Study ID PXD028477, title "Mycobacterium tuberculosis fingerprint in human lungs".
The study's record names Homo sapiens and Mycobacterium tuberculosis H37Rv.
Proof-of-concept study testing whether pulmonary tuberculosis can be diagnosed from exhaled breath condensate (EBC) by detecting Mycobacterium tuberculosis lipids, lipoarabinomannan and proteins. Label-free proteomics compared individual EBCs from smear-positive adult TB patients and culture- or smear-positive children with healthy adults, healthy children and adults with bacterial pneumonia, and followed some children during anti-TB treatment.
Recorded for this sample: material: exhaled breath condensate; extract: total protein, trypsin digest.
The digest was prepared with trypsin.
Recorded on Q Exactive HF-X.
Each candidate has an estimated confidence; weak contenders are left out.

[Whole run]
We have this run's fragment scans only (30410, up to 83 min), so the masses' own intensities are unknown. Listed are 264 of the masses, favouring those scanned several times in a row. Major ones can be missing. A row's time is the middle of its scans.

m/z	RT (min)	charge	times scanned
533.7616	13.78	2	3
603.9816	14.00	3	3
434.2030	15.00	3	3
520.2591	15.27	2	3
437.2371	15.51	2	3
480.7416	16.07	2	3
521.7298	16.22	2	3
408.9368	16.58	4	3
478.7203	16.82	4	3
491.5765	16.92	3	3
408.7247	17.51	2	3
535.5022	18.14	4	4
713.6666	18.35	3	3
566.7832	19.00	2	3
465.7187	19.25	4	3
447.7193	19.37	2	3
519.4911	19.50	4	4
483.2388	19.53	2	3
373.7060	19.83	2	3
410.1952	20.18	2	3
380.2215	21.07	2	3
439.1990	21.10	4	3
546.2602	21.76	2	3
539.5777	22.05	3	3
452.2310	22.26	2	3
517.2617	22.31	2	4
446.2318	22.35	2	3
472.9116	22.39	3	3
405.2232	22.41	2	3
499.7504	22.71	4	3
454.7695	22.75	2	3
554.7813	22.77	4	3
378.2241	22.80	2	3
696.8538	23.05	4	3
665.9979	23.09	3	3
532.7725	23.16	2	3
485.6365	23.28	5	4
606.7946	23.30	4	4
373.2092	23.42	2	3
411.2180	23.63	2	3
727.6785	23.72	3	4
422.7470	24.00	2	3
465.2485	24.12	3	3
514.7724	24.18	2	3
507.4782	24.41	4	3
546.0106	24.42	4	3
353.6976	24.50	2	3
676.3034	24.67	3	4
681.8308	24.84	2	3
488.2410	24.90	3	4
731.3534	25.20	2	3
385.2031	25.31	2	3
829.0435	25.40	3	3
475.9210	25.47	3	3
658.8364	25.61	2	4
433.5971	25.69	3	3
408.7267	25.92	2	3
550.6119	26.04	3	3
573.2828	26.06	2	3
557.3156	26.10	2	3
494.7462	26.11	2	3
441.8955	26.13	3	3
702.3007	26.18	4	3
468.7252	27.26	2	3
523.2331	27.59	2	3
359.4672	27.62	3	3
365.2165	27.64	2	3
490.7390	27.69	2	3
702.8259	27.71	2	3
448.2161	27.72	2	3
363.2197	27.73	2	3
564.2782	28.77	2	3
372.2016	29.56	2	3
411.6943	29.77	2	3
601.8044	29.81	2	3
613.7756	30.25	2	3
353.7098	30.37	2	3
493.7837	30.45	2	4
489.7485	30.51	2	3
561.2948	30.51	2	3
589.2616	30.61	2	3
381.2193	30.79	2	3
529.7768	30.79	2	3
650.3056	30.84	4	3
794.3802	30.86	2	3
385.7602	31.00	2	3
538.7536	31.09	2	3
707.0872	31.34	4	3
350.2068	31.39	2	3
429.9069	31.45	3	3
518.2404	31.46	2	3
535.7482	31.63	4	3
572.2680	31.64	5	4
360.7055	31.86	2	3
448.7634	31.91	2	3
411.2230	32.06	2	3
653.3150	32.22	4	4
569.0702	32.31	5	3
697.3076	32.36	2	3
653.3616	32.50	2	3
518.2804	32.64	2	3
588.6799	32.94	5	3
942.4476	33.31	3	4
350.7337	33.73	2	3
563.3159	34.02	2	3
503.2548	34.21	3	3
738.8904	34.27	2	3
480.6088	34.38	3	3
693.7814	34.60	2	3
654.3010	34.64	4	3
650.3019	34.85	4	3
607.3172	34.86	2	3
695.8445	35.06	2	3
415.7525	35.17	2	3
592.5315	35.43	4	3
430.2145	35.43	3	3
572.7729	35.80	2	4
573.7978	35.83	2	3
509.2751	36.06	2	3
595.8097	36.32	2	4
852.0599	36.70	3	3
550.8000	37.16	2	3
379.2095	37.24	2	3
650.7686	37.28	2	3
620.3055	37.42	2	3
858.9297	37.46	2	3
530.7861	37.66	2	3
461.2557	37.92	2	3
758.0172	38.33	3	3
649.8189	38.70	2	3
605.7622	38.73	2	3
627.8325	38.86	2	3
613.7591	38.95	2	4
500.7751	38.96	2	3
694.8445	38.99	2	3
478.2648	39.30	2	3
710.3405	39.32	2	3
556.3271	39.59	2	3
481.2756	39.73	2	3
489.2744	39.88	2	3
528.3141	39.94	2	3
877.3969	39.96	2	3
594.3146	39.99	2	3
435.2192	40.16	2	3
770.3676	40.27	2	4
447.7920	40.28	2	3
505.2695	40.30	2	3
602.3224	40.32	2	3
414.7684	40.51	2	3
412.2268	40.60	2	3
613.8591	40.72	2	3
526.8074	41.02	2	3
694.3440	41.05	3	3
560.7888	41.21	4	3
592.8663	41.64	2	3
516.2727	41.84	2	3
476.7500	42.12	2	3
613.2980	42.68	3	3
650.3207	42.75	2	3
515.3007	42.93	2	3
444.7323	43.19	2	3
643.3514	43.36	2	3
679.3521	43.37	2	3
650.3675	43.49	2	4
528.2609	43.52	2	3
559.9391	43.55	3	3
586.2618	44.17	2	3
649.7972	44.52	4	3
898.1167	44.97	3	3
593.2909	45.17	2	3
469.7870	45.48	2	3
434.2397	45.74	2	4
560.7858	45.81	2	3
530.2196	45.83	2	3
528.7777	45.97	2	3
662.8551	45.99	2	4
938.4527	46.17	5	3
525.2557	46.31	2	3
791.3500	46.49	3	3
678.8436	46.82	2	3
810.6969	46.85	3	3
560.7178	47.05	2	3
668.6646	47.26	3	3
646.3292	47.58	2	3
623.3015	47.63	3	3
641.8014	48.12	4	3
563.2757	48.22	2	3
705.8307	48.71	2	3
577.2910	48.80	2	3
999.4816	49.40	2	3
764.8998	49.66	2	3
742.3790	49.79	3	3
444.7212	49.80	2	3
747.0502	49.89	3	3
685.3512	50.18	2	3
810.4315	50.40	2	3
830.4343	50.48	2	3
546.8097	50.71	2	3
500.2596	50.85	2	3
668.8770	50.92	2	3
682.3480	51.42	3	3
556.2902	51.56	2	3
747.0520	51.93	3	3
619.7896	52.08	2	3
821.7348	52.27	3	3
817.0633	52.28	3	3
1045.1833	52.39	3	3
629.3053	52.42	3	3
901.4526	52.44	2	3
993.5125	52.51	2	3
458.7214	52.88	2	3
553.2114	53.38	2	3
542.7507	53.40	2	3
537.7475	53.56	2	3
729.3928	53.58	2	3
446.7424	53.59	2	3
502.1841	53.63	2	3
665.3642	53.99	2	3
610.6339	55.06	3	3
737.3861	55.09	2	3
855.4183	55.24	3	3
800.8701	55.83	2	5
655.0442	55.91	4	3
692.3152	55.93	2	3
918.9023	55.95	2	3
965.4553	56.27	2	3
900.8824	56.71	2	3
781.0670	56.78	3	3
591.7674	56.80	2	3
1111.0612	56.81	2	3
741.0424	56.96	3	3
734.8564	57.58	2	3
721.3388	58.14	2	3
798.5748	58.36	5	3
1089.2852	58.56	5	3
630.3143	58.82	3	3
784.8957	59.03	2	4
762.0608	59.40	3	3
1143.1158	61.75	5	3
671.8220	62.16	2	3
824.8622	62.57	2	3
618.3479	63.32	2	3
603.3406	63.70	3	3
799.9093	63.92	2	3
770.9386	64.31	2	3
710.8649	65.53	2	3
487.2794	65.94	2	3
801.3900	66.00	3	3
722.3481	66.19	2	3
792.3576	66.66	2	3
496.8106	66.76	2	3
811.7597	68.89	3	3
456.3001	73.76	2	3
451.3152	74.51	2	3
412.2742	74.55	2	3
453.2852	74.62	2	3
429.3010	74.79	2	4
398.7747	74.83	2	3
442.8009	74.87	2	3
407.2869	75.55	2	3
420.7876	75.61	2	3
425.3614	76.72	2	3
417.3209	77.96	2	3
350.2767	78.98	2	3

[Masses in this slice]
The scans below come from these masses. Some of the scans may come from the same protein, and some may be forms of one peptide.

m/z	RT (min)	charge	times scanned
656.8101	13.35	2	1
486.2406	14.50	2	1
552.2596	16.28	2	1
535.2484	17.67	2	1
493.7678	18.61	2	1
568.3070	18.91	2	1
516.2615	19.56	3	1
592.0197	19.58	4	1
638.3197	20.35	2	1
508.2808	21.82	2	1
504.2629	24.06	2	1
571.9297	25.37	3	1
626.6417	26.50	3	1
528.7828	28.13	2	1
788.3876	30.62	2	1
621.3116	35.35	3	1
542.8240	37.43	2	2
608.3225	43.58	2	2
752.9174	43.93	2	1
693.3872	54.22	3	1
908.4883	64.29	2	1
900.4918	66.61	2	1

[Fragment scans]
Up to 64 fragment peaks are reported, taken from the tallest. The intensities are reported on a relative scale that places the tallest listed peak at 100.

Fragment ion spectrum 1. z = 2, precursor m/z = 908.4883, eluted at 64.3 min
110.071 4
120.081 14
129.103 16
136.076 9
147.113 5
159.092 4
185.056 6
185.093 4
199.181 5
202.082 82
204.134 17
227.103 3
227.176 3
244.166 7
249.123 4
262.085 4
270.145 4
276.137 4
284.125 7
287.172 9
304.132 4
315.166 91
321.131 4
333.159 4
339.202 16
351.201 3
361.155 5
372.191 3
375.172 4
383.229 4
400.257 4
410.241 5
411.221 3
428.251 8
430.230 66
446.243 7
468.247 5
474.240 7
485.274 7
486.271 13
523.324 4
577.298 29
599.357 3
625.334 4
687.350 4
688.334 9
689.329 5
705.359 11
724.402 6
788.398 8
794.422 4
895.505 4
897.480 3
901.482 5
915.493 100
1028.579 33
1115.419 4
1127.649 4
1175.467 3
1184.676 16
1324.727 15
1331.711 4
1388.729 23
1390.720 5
Ions assigned: 120.081 immonium F, 129.103 y1-H2O, 147.113 y1, 185.056 b2-NH3, 199.181 internal LI-CO, 202.082 b2, 204.134 y2, 227.103 internal PE, 227.176 internal LI, 262.085 internal GM[+15.9949]G, 276.137 internal QF, 284.125 internal PEG, 287.172 a3, 304.132 internal M[+15.9949]GV, 315.166 b3, 339.202 internal PLQ, 361.155 internal GM[+15.9949]GV, 375.172 internal IGM[+15.9949]G, 400.257 a4, 410.241 b4-H2O, 411.221 b4-NH3, 428.251 b4, 430.230 y4, 468.247 b5-NH3, 485.274 b5, 486.271 internal PLQF, 577.298 y5, 625.334 b7-CH4SO, 687.350 y6-H2O, 688.334 y6-NH3, 689.329 b7, 705.359 y6, 724.402 b8-CH4SO, 788.398 b8, 897.480 y8-H2O, 901.482 b9, 915.493 y8, 1028.579 y9, 1127.649 y10, 1184.676 y11, 1324.727 y13-CH4SO, 1331.711 y12, 1388.729 y13
Proposed sequence: SNLIGM[+15.9949]GVIPLQFPEGK (0.99)
Protein: Aconitate hydratase A (acn, O53166)

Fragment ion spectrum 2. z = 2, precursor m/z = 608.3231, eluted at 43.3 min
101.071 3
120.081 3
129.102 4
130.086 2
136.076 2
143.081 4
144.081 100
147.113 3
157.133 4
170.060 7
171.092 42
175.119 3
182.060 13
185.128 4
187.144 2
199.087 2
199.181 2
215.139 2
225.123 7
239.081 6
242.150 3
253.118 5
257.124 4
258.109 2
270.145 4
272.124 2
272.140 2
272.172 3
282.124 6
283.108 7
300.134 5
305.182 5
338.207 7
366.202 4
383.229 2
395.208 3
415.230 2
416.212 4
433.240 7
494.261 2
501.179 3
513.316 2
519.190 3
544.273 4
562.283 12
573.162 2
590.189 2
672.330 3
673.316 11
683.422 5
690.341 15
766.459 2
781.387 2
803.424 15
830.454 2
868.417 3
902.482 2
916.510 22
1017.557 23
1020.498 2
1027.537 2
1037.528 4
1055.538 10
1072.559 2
Ions assigned: 129.102 y1-H2O, 130.086 y1-NH3, 147.113 y1, 157.133 a2, 185.128 b2, 803.424 y7, 902.482 y8
Proposed sequence: LAEVADELIDK (0.90)
Protein: Putative mutator protein MutT4 (mutT4, P9WIX7)

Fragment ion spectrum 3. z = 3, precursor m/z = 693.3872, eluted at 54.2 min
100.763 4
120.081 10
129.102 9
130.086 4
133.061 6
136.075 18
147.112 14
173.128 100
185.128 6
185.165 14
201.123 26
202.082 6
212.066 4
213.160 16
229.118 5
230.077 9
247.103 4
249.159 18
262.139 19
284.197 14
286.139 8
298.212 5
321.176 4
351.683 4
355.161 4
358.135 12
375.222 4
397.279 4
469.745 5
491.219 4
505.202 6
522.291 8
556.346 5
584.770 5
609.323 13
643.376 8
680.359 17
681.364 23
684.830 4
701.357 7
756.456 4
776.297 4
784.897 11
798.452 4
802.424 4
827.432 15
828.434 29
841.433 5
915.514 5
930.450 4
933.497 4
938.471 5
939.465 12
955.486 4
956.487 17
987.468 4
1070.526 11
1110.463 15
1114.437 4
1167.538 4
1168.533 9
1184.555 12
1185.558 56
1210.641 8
Ions assigned: 129.102 y1-H2O, 130.086 y1-NH3, 147.112 y1, 185.165 a2, 213.160 b2, 284.197 b3, 397.279 b4, 556.346 y6, 643.376 y7, 756.456 y8, 784.897 y16 2+, 841.433 y17 2+, 933.497 y19 2+, 1210.641 y12
Proposed sequence: VLALLGDSVTTDHISPAGAIK (0.90)
Protein: Aconitate hydratase A (acn, O53166)

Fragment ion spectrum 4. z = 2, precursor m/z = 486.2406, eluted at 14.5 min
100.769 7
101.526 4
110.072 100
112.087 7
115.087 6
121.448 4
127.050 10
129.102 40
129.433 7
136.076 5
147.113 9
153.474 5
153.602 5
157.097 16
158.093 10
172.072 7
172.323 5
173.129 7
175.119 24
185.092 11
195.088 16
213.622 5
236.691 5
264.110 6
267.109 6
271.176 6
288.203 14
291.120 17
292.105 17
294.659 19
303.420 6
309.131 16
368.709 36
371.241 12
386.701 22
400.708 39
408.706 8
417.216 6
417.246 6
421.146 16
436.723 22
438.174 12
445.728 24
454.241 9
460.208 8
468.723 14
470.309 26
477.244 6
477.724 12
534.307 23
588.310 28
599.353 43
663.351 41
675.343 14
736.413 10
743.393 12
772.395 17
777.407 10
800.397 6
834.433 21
Ions assigned: 110.072 immonium H, 112.087 immonium R-NH3, 158.093 y1-NH3, 172.072 b2, 175.119 y1, 271.176 y2-NH3, 288.203 y2, 291.120 b3-H2O, 292.105 b3-NH3, 309.131 b3, 368.709 y6-CH4SO 2+, 371.241 y3-CH4SO, 400.708 y6 2+, 421.146 b4-NH3, 438.174 b4, 454.241 parent-CH4SO 2+, 470.309 y4-CH4SO, 477.724 parent-NH3 2+, 534.307 y4, 599.353 y5-CH4SO, 663.351 y5, 736.413 y6-CH4SO
Proposed sequence: GNHEVM[+15.9949]IR (0.99)
Protein: Aconitate hydratase A (acn, O53166)

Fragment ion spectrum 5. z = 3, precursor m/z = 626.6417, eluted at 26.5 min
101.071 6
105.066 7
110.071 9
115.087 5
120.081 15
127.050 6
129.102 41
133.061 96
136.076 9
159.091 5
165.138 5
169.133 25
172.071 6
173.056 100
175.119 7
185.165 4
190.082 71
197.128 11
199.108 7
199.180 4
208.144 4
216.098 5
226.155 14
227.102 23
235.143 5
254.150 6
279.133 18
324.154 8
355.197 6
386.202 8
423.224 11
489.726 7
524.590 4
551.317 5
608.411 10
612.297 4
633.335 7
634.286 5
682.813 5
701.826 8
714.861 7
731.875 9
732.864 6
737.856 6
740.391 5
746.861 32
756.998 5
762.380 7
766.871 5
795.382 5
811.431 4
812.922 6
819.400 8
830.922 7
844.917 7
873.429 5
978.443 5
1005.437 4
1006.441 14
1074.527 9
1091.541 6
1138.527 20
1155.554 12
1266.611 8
Ions assigned: 105.066 b2-NH3 2+, 120.081 immonium F, 133.061 y1, 136.076 immonium Y, 169.133 internal PV-CO, 172.071 y2-H2O, 173.056 y2-NH3, 190.082 y2, 197.128 internal PV, 199.108 internal PE-CO, 208.144 b2-H2O, 226.155 b2, 227.102 internal PE, 254.150 internal PVG, 324.154 internal PEP, 355.197 internal KPE, 386.202 y4, 423.224 internal PEPV, 612.297 y6, 633.335 b5, 634.286 internal PPYFE, 737.856 b13-H2O 2+, 740.391 y7, 746.861 b13 2+, 762.380 b6, 795.382 b14 2+, 811.431 y8, 819.400 b7, 844.917 b15 2+, 873.429 b16 2+, 1074.527 b10-CH4SO, 1138.527 b10, 1266.611 b11
Proposed sequence: KPPYFEGM[+15.9949]TAKPEPVGN (0.99)
Protein: Aconitate hydratase A (acn, O53166)

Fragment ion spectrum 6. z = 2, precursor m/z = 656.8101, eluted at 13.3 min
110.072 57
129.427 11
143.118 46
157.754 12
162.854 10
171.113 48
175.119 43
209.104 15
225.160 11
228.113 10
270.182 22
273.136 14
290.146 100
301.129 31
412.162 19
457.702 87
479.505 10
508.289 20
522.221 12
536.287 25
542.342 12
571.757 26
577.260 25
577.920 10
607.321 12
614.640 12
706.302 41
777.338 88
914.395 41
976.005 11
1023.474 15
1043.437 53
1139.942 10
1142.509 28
Ions assigned: 110.072 immonium H, 143.118 a2, 171.113 b2, 175.119 y1, 209.104 internal HA, 270.182 b3, 290.146 y2, 457.702 y8 2+, 508.289 a5, 522.221 y9 2+, 536.287 b5, 571.757 y10 2+, 577.260 y5, 607.321 b6, 706.302 y6, 777.338 y7, 914.395 y8, 1023.474 b10, 1043.437 y9, 1142.509 y10
Proposed sequence: AVVEHAETADDR (0.99)
Protein: Conserved alanine rich protein (Rv2844, I6Y1V1)

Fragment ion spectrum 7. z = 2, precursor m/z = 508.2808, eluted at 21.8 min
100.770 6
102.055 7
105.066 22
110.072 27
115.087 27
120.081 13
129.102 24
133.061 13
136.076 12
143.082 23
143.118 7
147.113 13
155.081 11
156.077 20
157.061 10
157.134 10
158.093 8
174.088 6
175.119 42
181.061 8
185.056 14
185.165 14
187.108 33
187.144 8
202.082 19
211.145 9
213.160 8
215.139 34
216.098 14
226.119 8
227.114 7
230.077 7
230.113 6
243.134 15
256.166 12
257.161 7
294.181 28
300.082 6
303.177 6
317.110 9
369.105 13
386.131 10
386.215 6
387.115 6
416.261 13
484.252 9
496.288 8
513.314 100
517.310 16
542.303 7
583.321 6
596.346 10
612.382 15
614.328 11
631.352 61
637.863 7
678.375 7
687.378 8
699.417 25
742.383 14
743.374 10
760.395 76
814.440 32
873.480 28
Ions assigned: 102.055 immonium E, 115.087 a2, 143.082 b2, 158.093 y1-NH3, 175.119 y1, 256.166 b3, 303.177 y2, 416.261 y3, 517.310 y4, 614.328 y5-NH3, 631.352 y5, 742.383 y6-H2O, 743.374 y6-NH3, 760.395 y6, 873.480 y7
Proposed sequence: AALENTLQR (0.99)
Protein: Conserved hypothetical alanine and leucine rich protein (Rv3603c, O06279)
Likely interfering peptide: SNDSVPQLR, charge 2, m/z 508.26; its peaks: 202.082 b2, 317.110 b3, 513.314 y4, 612.382 y5, 699.417 y6, 814.440 y7

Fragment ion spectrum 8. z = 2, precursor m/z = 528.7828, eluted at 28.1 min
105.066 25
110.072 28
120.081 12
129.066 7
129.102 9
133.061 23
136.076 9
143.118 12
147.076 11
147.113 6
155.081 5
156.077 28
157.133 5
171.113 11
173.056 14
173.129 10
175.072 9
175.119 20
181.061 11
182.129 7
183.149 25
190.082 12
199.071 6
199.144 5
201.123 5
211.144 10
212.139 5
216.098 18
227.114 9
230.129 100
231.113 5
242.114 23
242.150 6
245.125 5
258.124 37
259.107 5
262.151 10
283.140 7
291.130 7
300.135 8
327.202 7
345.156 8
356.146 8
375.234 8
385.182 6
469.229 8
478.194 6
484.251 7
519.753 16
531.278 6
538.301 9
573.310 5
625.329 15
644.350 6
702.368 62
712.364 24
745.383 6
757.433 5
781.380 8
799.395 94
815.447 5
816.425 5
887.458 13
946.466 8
Ions assigned: 129.102 y1-H2O, 147.113 y1, 242.114 b3, 702.368 y6, 815.447 y7
Proposed sequence: SGPLPEEISK (0.50)
Protein: Aconitate hydratase A (acn, O53166), if the peptide is right

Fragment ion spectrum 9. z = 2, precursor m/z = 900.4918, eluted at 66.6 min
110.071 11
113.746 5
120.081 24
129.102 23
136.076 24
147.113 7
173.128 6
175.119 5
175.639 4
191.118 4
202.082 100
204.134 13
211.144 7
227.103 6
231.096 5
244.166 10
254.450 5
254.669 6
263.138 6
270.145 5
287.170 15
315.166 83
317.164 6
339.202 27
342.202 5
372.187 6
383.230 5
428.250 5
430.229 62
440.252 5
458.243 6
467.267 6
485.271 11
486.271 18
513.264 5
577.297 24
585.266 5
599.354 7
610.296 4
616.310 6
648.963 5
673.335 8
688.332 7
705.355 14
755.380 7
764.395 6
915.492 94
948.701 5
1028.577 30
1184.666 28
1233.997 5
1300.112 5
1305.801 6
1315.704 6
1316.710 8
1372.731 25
Compared with scan 1, the neutral mass is about 15.99 Da lighter. Recurring here: that scan's y1, y2, y4, y5, y6, y8, y9 and y11. Shifted by that mass: scan 1's b7 to 673.335, y12 to 1315.704, y13 to 1372.731.
Ions assigned: 120.081 immonium F, 129.102 y1-H2O, 147.113 y1, 202.082 b2, 204.134 y2, 211.144 internal IP, 227.103 internal PE, 287.170 a3, 315.166 b3, 339.202 internal PLQ, 428.250 b4, 430.229 y4, 485.271 b5, 486.271 internal PLQF, 577.297 y5, 616.310 b6, 673.335 b7, 688.332 y6-NH3, 705.355 y6, 755.380 b8-NH3, 915.492 y8, 1028.577 y9, 1184.666 y11, 1315.704 y12, 1316.710 y12 13C, 1372.731 y13
Proposed sequence: SNLIGMGVIPLQFPEGK (0.99)
Protein: Aconitate hydratase A (acn, O53166)

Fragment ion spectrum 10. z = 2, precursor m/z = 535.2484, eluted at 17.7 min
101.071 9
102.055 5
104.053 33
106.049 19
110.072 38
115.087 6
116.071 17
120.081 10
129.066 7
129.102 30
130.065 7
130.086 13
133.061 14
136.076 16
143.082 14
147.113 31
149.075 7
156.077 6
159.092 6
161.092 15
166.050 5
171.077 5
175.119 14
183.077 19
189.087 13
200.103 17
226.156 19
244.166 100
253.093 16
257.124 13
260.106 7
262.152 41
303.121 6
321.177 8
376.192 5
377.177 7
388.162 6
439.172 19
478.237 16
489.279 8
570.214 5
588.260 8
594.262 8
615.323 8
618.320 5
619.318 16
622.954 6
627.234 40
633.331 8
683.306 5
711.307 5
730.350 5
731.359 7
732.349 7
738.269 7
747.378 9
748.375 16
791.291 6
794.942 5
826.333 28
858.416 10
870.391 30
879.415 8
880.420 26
Ions assigned: 101.071 immonium Q, 104.053 immonium M, 110.072 immonium H, 129.102 y1-H2O, 130.086 y1-NH3, 147.113 y1, 159.092 immonium W, 183.077 b2-NH3, 200.103 b2, 226.156 y2-H2O, 244.166 y2, 257.124 b3, 388.162 b4, 439.172 internal WHD, 478.237 y4-H2O, 570.214 internal MWHD, 683.306 a6, 711.307 b6, 826.333 b7, 870.391 y7
Proposed sequence: AQGMWHDPK (0.99)
Protein: Aconitate hydratase A (acn, O53166)

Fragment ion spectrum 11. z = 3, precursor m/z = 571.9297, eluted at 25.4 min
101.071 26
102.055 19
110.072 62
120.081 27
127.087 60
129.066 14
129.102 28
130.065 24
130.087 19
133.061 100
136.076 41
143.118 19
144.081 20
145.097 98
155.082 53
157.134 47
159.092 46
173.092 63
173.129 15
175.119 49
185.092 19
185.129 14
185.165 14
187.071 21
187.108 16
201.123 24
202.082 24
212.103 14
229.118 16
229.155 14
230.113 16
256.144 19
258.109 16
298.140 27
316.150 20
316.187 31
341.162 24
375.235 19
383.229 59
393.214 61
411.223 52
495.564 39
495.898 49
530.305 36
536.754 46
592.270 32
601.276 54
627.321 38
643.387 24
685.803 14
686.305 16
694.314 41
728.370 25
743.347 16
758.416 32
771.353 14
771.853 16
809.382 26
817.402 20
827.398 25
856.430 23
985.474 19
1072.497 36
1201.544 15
Ions assigned: 101.071 immonium Q, 102.055 immonium E, 110.072 immonium H, 145.097 a2, 155.082 b2-H2O, 159.092 immonium W, 173.092 b2, 175.119 y1, 212.103 b3-H2O, 230.113 b3, 298.140 internal DSL-H2O, 316.150 internal DSL, 341.162 internal GPW, 375.235 y3, 495.564 y12 3+, 495.898 y12 3+ 13C, 536.754 y9 2+, 592.270 y10-H2O 2+, 601.276 y10 2+, 627.321 y5, 685.803 y11-NH3 2+, 686.305 y11-NH3 2+ 13C, 694.314 y11 2+, 728.370 y6, 771.353 y13 2+, 771.853 y13 2+ 13C, 856.430 y7, 985.474 y8, 1072.497 y9, 1201.544 y10
Proposed sequence: TAGPWESEQTHDSLR (0.90)
Protein: Nucleoside triphosphate pyrophosphohydrolase (mazG, P96379)

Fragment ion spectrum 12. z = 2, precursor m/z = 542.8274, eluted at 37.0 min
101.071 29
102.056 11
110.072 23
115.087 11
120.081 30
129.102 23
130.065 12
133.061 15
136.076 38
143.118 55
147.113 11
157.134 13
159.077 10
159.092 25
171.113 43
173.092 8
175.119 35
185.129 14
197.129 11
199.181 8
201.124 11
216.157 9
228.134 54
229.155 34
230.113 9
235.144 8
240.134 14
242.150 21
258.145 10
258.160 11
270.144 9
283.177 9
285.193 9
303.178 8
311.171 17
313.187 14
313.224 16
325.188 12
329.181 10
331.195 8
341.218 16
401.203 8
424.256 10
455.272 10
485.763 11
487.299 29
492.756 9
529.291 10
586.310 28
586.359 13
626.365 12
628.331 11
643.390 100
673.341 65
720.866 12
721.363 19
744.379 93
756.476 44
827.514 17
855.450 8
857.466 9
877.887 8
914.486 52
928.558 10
Ions assigned: 101.071 immonium Q, 129.102 a2, 175.119 y1, 228.134 internal GVA, 230.113 internal GTA, 240.134 b3-H2O, 242.150 internal ALG, 258.145 b3, 303.178 y2, 311.171 b4-H2O, 313.187 internal ALQ, 329.181 b4, 341.218 internal ALGV, 424.256 b5-H2O, 487.299 y4, 626.365 y6-NH3, 643.390 y6, 756.476 y7, 827.514 y8, 928.558 y9
Proposed sequence: VGTALGVALQR (0.99)
Protein: Conserved hypothetical alanine and leucine rich protein (Rv3603c, O06279)

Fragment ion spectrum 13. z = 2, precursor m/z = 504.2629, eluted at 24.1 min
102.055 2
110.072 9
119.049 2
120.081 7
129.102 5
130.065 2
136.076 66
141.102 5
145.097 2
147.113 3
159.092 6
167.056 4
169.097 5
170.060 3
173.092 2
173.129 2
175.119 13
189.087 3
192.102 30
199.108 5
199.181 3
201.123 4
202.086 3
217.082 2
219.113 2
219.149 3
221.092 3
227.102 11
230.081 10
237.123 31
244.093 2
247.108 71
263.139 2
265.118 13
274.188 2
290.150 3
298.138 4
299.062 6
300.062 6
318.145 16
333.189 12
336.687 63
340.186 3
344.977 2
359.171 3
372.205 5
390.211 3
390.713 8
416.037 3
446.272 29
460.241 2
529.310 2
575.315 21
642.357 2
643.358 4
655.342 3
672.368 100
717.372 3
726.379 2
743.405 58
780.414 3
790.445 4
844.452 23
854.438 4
Ions assigned: 102.055 immonium E, 136.076 immonium Y, 141.102 internal AP-CO, 145.097 internal TA-CO, 169.097 internal AP, 173.092 internal TA, 173.129 internal IS-CO, 175.119 y1, 199.108 internal PE-CO, 201.123 internal IS, 227.102 internal PE, 237.123 a2, 247.108 b2-H2O, 265.118 b2, 298.138 internal APE, 318.145 b3-H2O, 333.189 y3, 336.687 y6 2+, 340.186 internal PEI, 372.205 y7 2+, 446.272 y4, 575.315 y5, 655.342 y6-NH3, 672.368 y6, 726.379 y7-NH3, 743.405 y7, 844.452 y8
Proposed sequence: YTAPEISAR (0.99)
Protein: Chaperone protein DnaK (dnaK, P9WMJ9)

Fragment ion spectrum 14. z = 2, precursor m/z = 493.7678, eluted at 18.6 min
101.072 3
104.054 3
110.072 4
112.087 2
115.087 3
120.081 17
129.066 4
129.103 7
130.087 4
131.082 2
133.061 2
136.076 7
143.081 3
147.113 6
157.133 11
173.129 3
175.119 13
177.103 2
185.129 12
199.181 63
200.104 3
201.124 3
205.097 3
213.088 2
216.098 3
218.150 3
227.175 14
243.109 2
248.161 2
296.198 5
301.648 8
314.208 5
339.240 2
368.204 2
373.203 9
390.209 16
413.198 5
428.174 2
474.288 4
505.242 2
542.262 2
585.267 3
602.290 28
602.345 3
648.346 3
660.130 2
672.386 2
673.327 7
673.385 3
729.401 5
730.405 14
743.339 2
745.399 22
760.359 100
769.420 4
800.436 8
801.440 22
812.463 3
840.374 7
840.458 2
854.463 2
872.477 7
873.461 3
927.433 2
Ions assigned: 101.072 immonium Q, 112.087 immonium R-NH3, 173.129 internal IS-CO, 175.119 y1, 199.181 a2, 201.124 internal IS, 213.088 internal PD, 216.098 internal SQ, 227.175 b2, 296.198 b3-H2O, 301.648 y5 2+, 314.208 b3, 390.209 y3, 505.242 y4, 585.267 y5-NH3, 602.290 y5, 673.327 y6, 743.339 y7-NH3, 760.359 y7
Proposed sequence: LISAPDSQR (0.99)
Protein: Nucleoside triphosphate pyrophosphohydrolase (mazG, P96379)

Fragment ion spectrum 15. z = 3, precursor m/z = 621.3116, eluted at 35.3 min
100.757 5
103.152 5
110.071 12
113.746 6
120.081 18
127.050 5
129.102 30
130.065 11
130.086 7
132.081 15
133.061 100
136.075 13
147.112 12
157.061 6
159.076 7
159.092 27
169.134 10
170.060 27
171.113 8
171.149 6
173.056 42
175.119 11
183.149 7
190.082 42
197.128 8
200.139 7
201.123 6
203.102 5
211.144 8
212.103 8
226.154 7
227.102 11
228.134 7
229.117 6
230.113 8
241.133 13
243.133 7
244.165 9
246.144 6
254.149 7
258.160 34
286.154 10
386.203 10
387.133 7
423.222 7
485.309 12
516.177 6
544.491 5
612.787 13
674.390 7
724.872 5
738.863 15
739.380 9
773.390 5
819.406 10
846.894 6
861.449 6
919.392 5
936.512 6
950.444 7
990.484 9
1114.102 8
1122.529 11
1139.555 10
Compared with scan 5, this peptide measures about 15.99 Da lighter. The peaks in common include that scan's b2, b7, y1, y2 and y4. Shifted by that mass, divided by the ion's charge: that scan's b10 to 1122.529, b13 2+ to 738.863.
Ions assigned: 120.081 immonium F, 133.061 y1, 136.075 immonium Y, 173.056 y2-NH3, 190.082 y2, 226.154 b2, 254.149 internal PVG, 386.203 y4, 423.222 internal PEPV, 738.863 b13 2+, 819.406 b7, 950.444 b8, 1122.529 b10
Proposed sequence: KPPYFEGMTAKPEPVGN (0.90)
Protein: Aconitate hydratase A (acn, O53166)

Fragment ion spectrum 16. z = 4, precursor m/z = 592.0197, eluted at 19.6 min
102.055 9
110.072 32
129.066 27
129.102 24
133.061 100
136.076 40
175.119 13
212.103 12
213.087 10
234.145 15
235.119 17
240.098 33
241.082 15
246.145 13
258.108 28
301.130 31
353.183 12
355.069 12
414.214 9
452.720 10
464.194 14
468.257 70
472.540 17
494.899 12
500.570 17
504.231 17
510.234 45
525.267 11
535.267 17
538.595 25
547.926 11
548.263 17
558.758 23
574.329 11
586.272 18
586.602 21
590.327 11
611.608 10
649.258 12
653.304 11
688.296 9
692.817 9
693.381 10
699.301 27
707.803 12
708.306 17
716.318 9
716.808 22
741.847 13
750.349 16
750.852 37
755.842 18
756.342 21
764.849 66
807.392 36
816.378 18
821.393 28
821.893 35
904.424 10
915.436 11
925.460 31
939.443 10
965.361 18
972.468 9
Ions assigned: 102.055 a1, 110.072 immonium H, 129.102 y1-H2O, 136.076 immonium Y, 234.145 y2, 240.098 b2-H2O, 241.082 b2-NH3, 258.108 b2, 353.183 b3-H2O, 414.214 internal IYH, 452.720 y8 2+, 464.194 internal YHY, 468.257 y4, 510.234 y9 2+, 558.758 y10 2+, 649.258 internal PDSPHD, 653.304 b5-H2O, 688.296 y13 2+, 707.803 y14-H2O 2+, 708.306 y14-NH3 2+, 716.808 y14 2+, 816.378 b6-H2O, 904.424 y8, 915.436 b7-H2O, 972.468 b8-H2O
Proposed sequence: EQIYHYVGN[+0.9840]GSPDSPHDPHSK (0.85)
Protein: Aconitate hydratase A (acn, O53166)

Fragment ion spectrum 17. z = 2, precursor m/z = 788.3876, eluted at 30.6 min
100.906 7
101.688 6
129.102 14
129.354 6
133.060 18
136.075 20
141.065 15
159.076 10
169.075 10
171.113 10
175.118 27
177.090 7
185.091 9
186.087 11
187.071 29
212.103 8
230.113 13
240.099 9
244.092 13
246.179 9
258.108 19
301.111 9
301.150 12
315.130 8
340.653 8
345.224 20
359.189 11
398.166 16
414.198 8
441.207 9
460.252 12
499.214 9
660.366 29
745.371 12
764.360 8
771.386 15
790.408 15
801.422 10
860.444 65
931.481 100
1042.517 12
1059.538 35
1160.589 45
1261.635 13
Ions assigned: 159.076 a2, 171.113 internal AV, 175.118 y1, 187.071 b2, 230.113 a3, 240.099 b3-H2O, 258.108 b3, 301.150 internal TQA, 315.130 b4, 345.224 y3, 398.166 b5-H2O, 460.252 y4, 499.214 b6-H2O, 660.366 y6, 860.444 y8, 931.481 y9, 1042.517 y10-NH3, 1059.538 y10, 1160.589 y11, 1261.635 y12
Proposed sequence: GEAGTTQAAESLDAVR (0.99)
Protein: Phthiocerol dimycocerosate exporter MmpL7 (mmpL7, P9WJU7)

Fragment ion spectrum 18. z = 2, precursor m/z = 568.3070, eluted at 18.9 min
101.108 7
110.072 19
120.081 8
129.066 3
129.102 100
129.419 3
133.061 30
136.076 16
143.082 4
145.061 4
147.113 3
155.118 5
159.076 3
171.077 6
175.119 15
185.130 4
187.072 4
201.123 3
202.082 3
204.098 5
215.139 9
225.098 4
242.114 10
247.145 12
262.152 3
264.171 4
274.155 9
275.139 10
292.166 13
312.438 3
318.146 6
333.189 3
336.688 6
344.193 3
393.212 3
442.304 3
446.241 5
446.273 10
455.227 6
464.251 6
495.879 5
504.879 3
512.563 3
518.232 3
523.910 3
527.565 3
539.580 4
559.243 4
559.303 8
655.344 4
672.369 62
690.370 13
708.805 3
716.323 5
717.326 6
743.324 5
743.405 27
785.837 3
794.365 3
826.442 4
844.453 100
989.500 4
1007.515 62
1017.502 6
Relative to scan 13, this peptide measures about 128.09 Da heavier. Recurring here: that scan's y1, y3, y4, y6, y6 2+, y7 and y8. Moved by the same mass: that scan's b2 to 393.212 (b3 here).
Ions assigned: 101.108 a1, 136.076 immonium Y, 159.076 internal SA, 175.119 y1, 201.123 internal IS, 264.171 a2, 274.155 b2-H2O, 275.139 b2-NH3, 292.166 b2, 333.189 y3, 336.688 y6 2+, 393.212 b3, 446.241 b4-H2O, 446.273 y4, 464.251 b4, 559.303 parent-H2O 2+, 655.344 y6-NH3, 672.369 y6, 743.405 y7, 826.442 y8-H2O, 844.453 y8, 989.500 y9-H2O, 1007.515 y9
Proposed sequence: KYTAPEISAR (0.99)
Protein: Chaperone protein DnaK (dnaK, P9WMJ9)

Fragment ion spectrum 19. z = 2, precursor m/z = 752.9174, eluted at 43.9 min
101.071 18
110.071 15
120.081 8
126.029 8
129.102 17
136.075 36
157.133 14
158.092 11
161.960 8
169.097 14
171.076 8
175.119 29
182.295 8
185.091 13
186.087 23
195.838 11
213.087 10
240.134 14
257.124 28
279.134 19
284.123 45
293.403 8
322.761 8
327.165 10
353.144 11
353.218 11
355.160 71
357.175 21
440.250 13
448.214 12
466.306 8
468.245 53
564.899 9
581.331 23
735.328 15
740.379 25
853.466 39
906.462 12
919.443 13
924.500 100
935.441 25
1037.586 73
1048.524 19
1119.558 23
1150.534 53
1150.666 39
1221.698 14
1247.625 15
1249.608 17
Ions assigned: 101.071 immonium Q, 110.071 immonium H, 158.092 y1-NH3, 169.097 internal PA, 175.119 y1, 185.091 a2, 213.087 b2, 240.134 internal PAA, 284.123 b3, 327.165 a4, 353.218 internal PAAL, 355.160 b4, 440.250 a5, 468.245 b5, 581.331 b6, 740.379 y6, 853.466 y7, 924.500 y8, 1037.586 y9, 1150.666 y10, 1221.698 y11
Proposed sequence: DPAALIAINQVSHR (0.99)
Protein: Phthiocerol dimycocerosate exporter MmpL7 (mmpL7, P9WJU7)
Likely interfering peptide: AGQVDEVEDQLFR, charge 2, m/z 753.37; its peaks: 257.124 b3, 906.462 y7, 1150.534 y9, 1249.608 y10

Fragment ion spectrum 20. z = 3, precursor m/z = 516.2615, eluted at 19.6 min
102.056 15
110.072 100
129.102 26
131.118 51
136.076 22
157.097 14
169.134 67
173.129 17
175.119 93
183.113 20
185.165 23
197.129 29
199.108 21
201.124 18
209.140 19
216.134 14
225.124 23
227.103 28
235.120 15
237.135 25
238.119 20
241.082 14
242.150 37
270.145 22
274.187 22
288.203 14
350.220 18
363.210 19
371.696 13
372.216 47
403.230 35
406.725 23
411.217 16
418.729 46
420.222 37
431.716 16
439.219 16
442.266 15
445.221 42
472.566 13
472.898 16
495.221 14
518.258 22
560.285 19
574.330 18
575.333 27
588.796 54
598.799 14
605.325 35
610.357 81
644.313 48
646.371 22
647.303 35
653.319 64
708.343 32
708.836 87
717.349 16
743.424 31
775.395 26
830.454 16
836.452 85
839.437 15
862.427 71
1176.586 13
Ions assigned: 102.056 immonium E, 175.119 y1, 225.124 b2-NH3, 242.150 b2, 403.230 y3, 431.716 y7 2+, 518.258 y4, 560.285 y10 2+, 588.796 y11 2+, 644.313 y12-H2O 2+, 647.303 y5, 653.319 y12 2+, 708.343 y13-H2O 2+, 708.836 y13-NH3 2+, 717.349 y13 2+, 775.395 y6, 862.427 y7, 1176.586 y11
Proposed sequence: IQEGSGLSKEDIDR (0.99)
Protein: Chaperone protein DnaK (dnaK, P9WMJ9)

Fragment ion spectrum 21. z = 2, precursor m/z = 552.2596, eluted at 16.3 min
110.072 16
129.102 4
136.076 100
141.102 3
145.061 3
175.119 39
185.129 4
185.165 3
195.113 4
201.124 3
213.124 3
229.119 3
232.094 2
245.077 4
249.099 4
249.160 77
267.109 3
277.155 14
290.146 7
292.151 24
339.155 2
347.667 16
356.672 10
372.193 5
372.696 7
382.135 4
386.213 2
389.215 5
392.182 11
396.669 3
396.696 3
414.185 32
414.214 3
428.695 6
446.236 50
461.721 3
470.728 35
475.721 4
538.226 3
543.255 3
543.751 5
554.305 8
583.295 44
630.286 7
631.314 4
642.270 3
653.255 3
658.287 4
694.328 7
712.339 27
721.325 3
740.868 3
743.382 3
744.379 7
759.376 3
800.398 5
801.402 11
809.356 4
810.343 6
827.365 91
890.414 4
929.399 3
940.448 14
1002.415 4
Ions assigned: 110.072 immonium H, 136.076 immonium Y, 175.119 y1, 201.124 internal LD-CO, 229.119 internal LD, 245.077 internal DE, 249.099 internal EH-H2O, 249.160 a2, 267.109 internal EH, 277.155 b2, 290.146 y2, 292.151 y5 2+, 347.667 y6-H2O 2+, 356.672 y6 2+, 382.135 internal DEH, 389.215 y3, 392.182 b3, 414.185 y7 2+, 446.236 y4, 461.721 y8-H2O 2+, 470.728 y8 2+, 543.255 parent-H2O 2+, 543.751 parent-NH3 2+, 583.295 y5, 630.286 a5, 658.287 b5, 694.328 y6-H2O, 712.339 y6, 809.356 y7-H2O, 810.343 y7-NH3, 827.365 y7, 929.399 b8, 940.448 y8
Proposed sequence: YLDEHGVDR (0.99)
Protein: Aconitate hydratase A (acn, O53166)

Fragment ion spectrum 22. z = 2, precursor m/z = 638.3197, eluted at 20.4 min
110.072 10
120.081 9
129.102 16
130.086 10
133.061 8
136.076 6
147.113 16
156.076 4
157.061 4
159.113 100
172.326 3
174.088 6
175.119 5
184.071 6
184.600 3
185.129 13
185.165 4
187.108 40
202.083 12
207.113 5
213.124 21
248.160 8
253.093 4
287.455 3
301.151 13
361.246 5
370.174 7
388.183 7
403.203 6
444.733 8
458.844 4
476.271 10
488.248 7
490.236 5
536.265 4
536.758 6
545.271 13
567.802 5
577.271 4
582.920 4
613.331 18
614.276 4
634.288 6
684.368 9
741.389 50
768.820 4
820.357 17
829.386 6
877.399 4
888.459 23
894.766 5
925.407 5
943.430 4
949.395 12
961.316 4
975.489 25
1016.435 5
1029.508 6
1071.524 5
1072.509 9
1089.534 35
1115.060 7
Ions assigned: 110.072 immonium H, 120.081 immonium F, 129.102 y1-H2O, 130.086 y1-NH3, 147.113 y1, 159.113 a2, 174.088 internal NS-CO, 184.071 internal NS-H2O, 187.108 b2, 202.083 internal NS, 253.093 internal HD, 301.151 b3, 361.246 y3, 370.174 b4-H2O, 388.183 b4, 444.733 y8 2+, 476.271 y4, 488.248 y9 2+, 536.265 y10-H2O 2+, 536.758 y10-NH3 2+, 545.271 y10 2+, 613.331 y5, 684.368 y6, 741.389 y7, 888.459 y8, 975.489 y9, 1016.435 b10, 1071.524 y10-H2O, 1072.509 y10-NH3, 1089.534 y10
Proposed sequence: SVNSFGAHDTLK (0.99)
Protein: Aconitate hydratase A (acn, O53166)

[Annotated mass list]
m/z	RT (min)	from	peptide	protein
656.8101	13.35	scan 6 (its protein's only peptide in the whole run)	AVVEHAETADDR	Conserved alanine rich protein (I6Y1V1) (rests on one peptide)
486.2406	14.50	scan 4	GNHEVM[+15.9949]IR	acn
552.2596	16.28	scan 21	YLDEHGVDR	acn
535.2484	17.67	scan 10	AQGMWHDPK	acn
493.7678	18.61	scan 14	LISAPDSQR	mazG
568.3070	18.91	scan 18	KYTAPEISAR	dnaK
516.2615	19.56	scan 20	IQEGSGLSKEDIDR	dnaK
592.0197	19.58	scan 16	EQIYHYVGN[+0.9840]GSPDSPHDPHSK	acn
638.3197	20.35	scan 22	SVNSFGAHDTLK	acn
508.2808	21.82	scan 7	AALENTLQR	Conserved hypothetical alanine and leucine rich protein (O06279)
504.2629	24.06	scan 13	YTAPEISAR	dnaK
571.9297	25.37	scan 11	TAGPWESEQTHDSLR	mazG
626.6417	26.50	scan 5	KPPYFEGM[+15.9949]TAKPEPVGN	acn
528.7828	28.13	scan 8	SGPLPEEISK (only a guess)	acn, if the peptide is right
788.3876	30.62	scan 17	GEAGTTQAAESLDAVR	mmpL7
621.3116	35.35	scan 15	KPPYFEGMTAKPEPVGN	acn
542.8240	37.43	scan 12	VGTALGVALQR	Conserved hypothetical alanine and leucine rich protein (O06279)
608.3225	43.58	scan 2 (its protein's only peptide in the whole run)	LAEVADELIDK	mutT4 (rests on one peptide)
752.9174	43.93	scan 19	DPAALIAINQVSHR	mmpL7
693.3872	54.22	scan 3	VLALLGDSVTTDHISPAGAIK	acn
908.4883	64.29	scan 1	SNLIGM[+15.9949]GVIPLQFPEGK	acn
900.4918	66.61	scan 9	SNLIGMGVIPLQFPEGK	acn

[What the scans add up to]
- Scans 1, 3, 4, 5, 9, 10, 15, 16, 21 and 22: 8 peptides of Aconitate hydratase A (acn, O53166). These scans cover residues 5-16, 340-348, 389-409, 687-703, 709-729, 737-745, 756-763 and 851-867 of its 943 residues. Scan 8 may belong here too.
- Scans 7 and 12: 2 peptides of Conserved hypothetical alanine and leucine rich protein (Rv3603c, O06279). These scans cover residues 22-32 and 237-245 of its 303 residues.
- Scans 11 and 14: 2 peptides of Nucleoside triphosphate pyrophosphohydrolase (mazG, P96379). These scans cover residues 75-83 and 99-113 of its 325 residues.
- Scans 13, 18 and 20: 3 peptides of Chaperone protein DnaK (dnaK, P9WMJ9). These scans cover residues 85-94 and 475-488 of its 625 residues.
- Scans 17 and 19: 2 peptides of Phthiocerol dimycocerosate exporter MmpL7 (mmpL7, P9WJU7). These scans cover residues 166-181 and 445-458 of its 920 residues.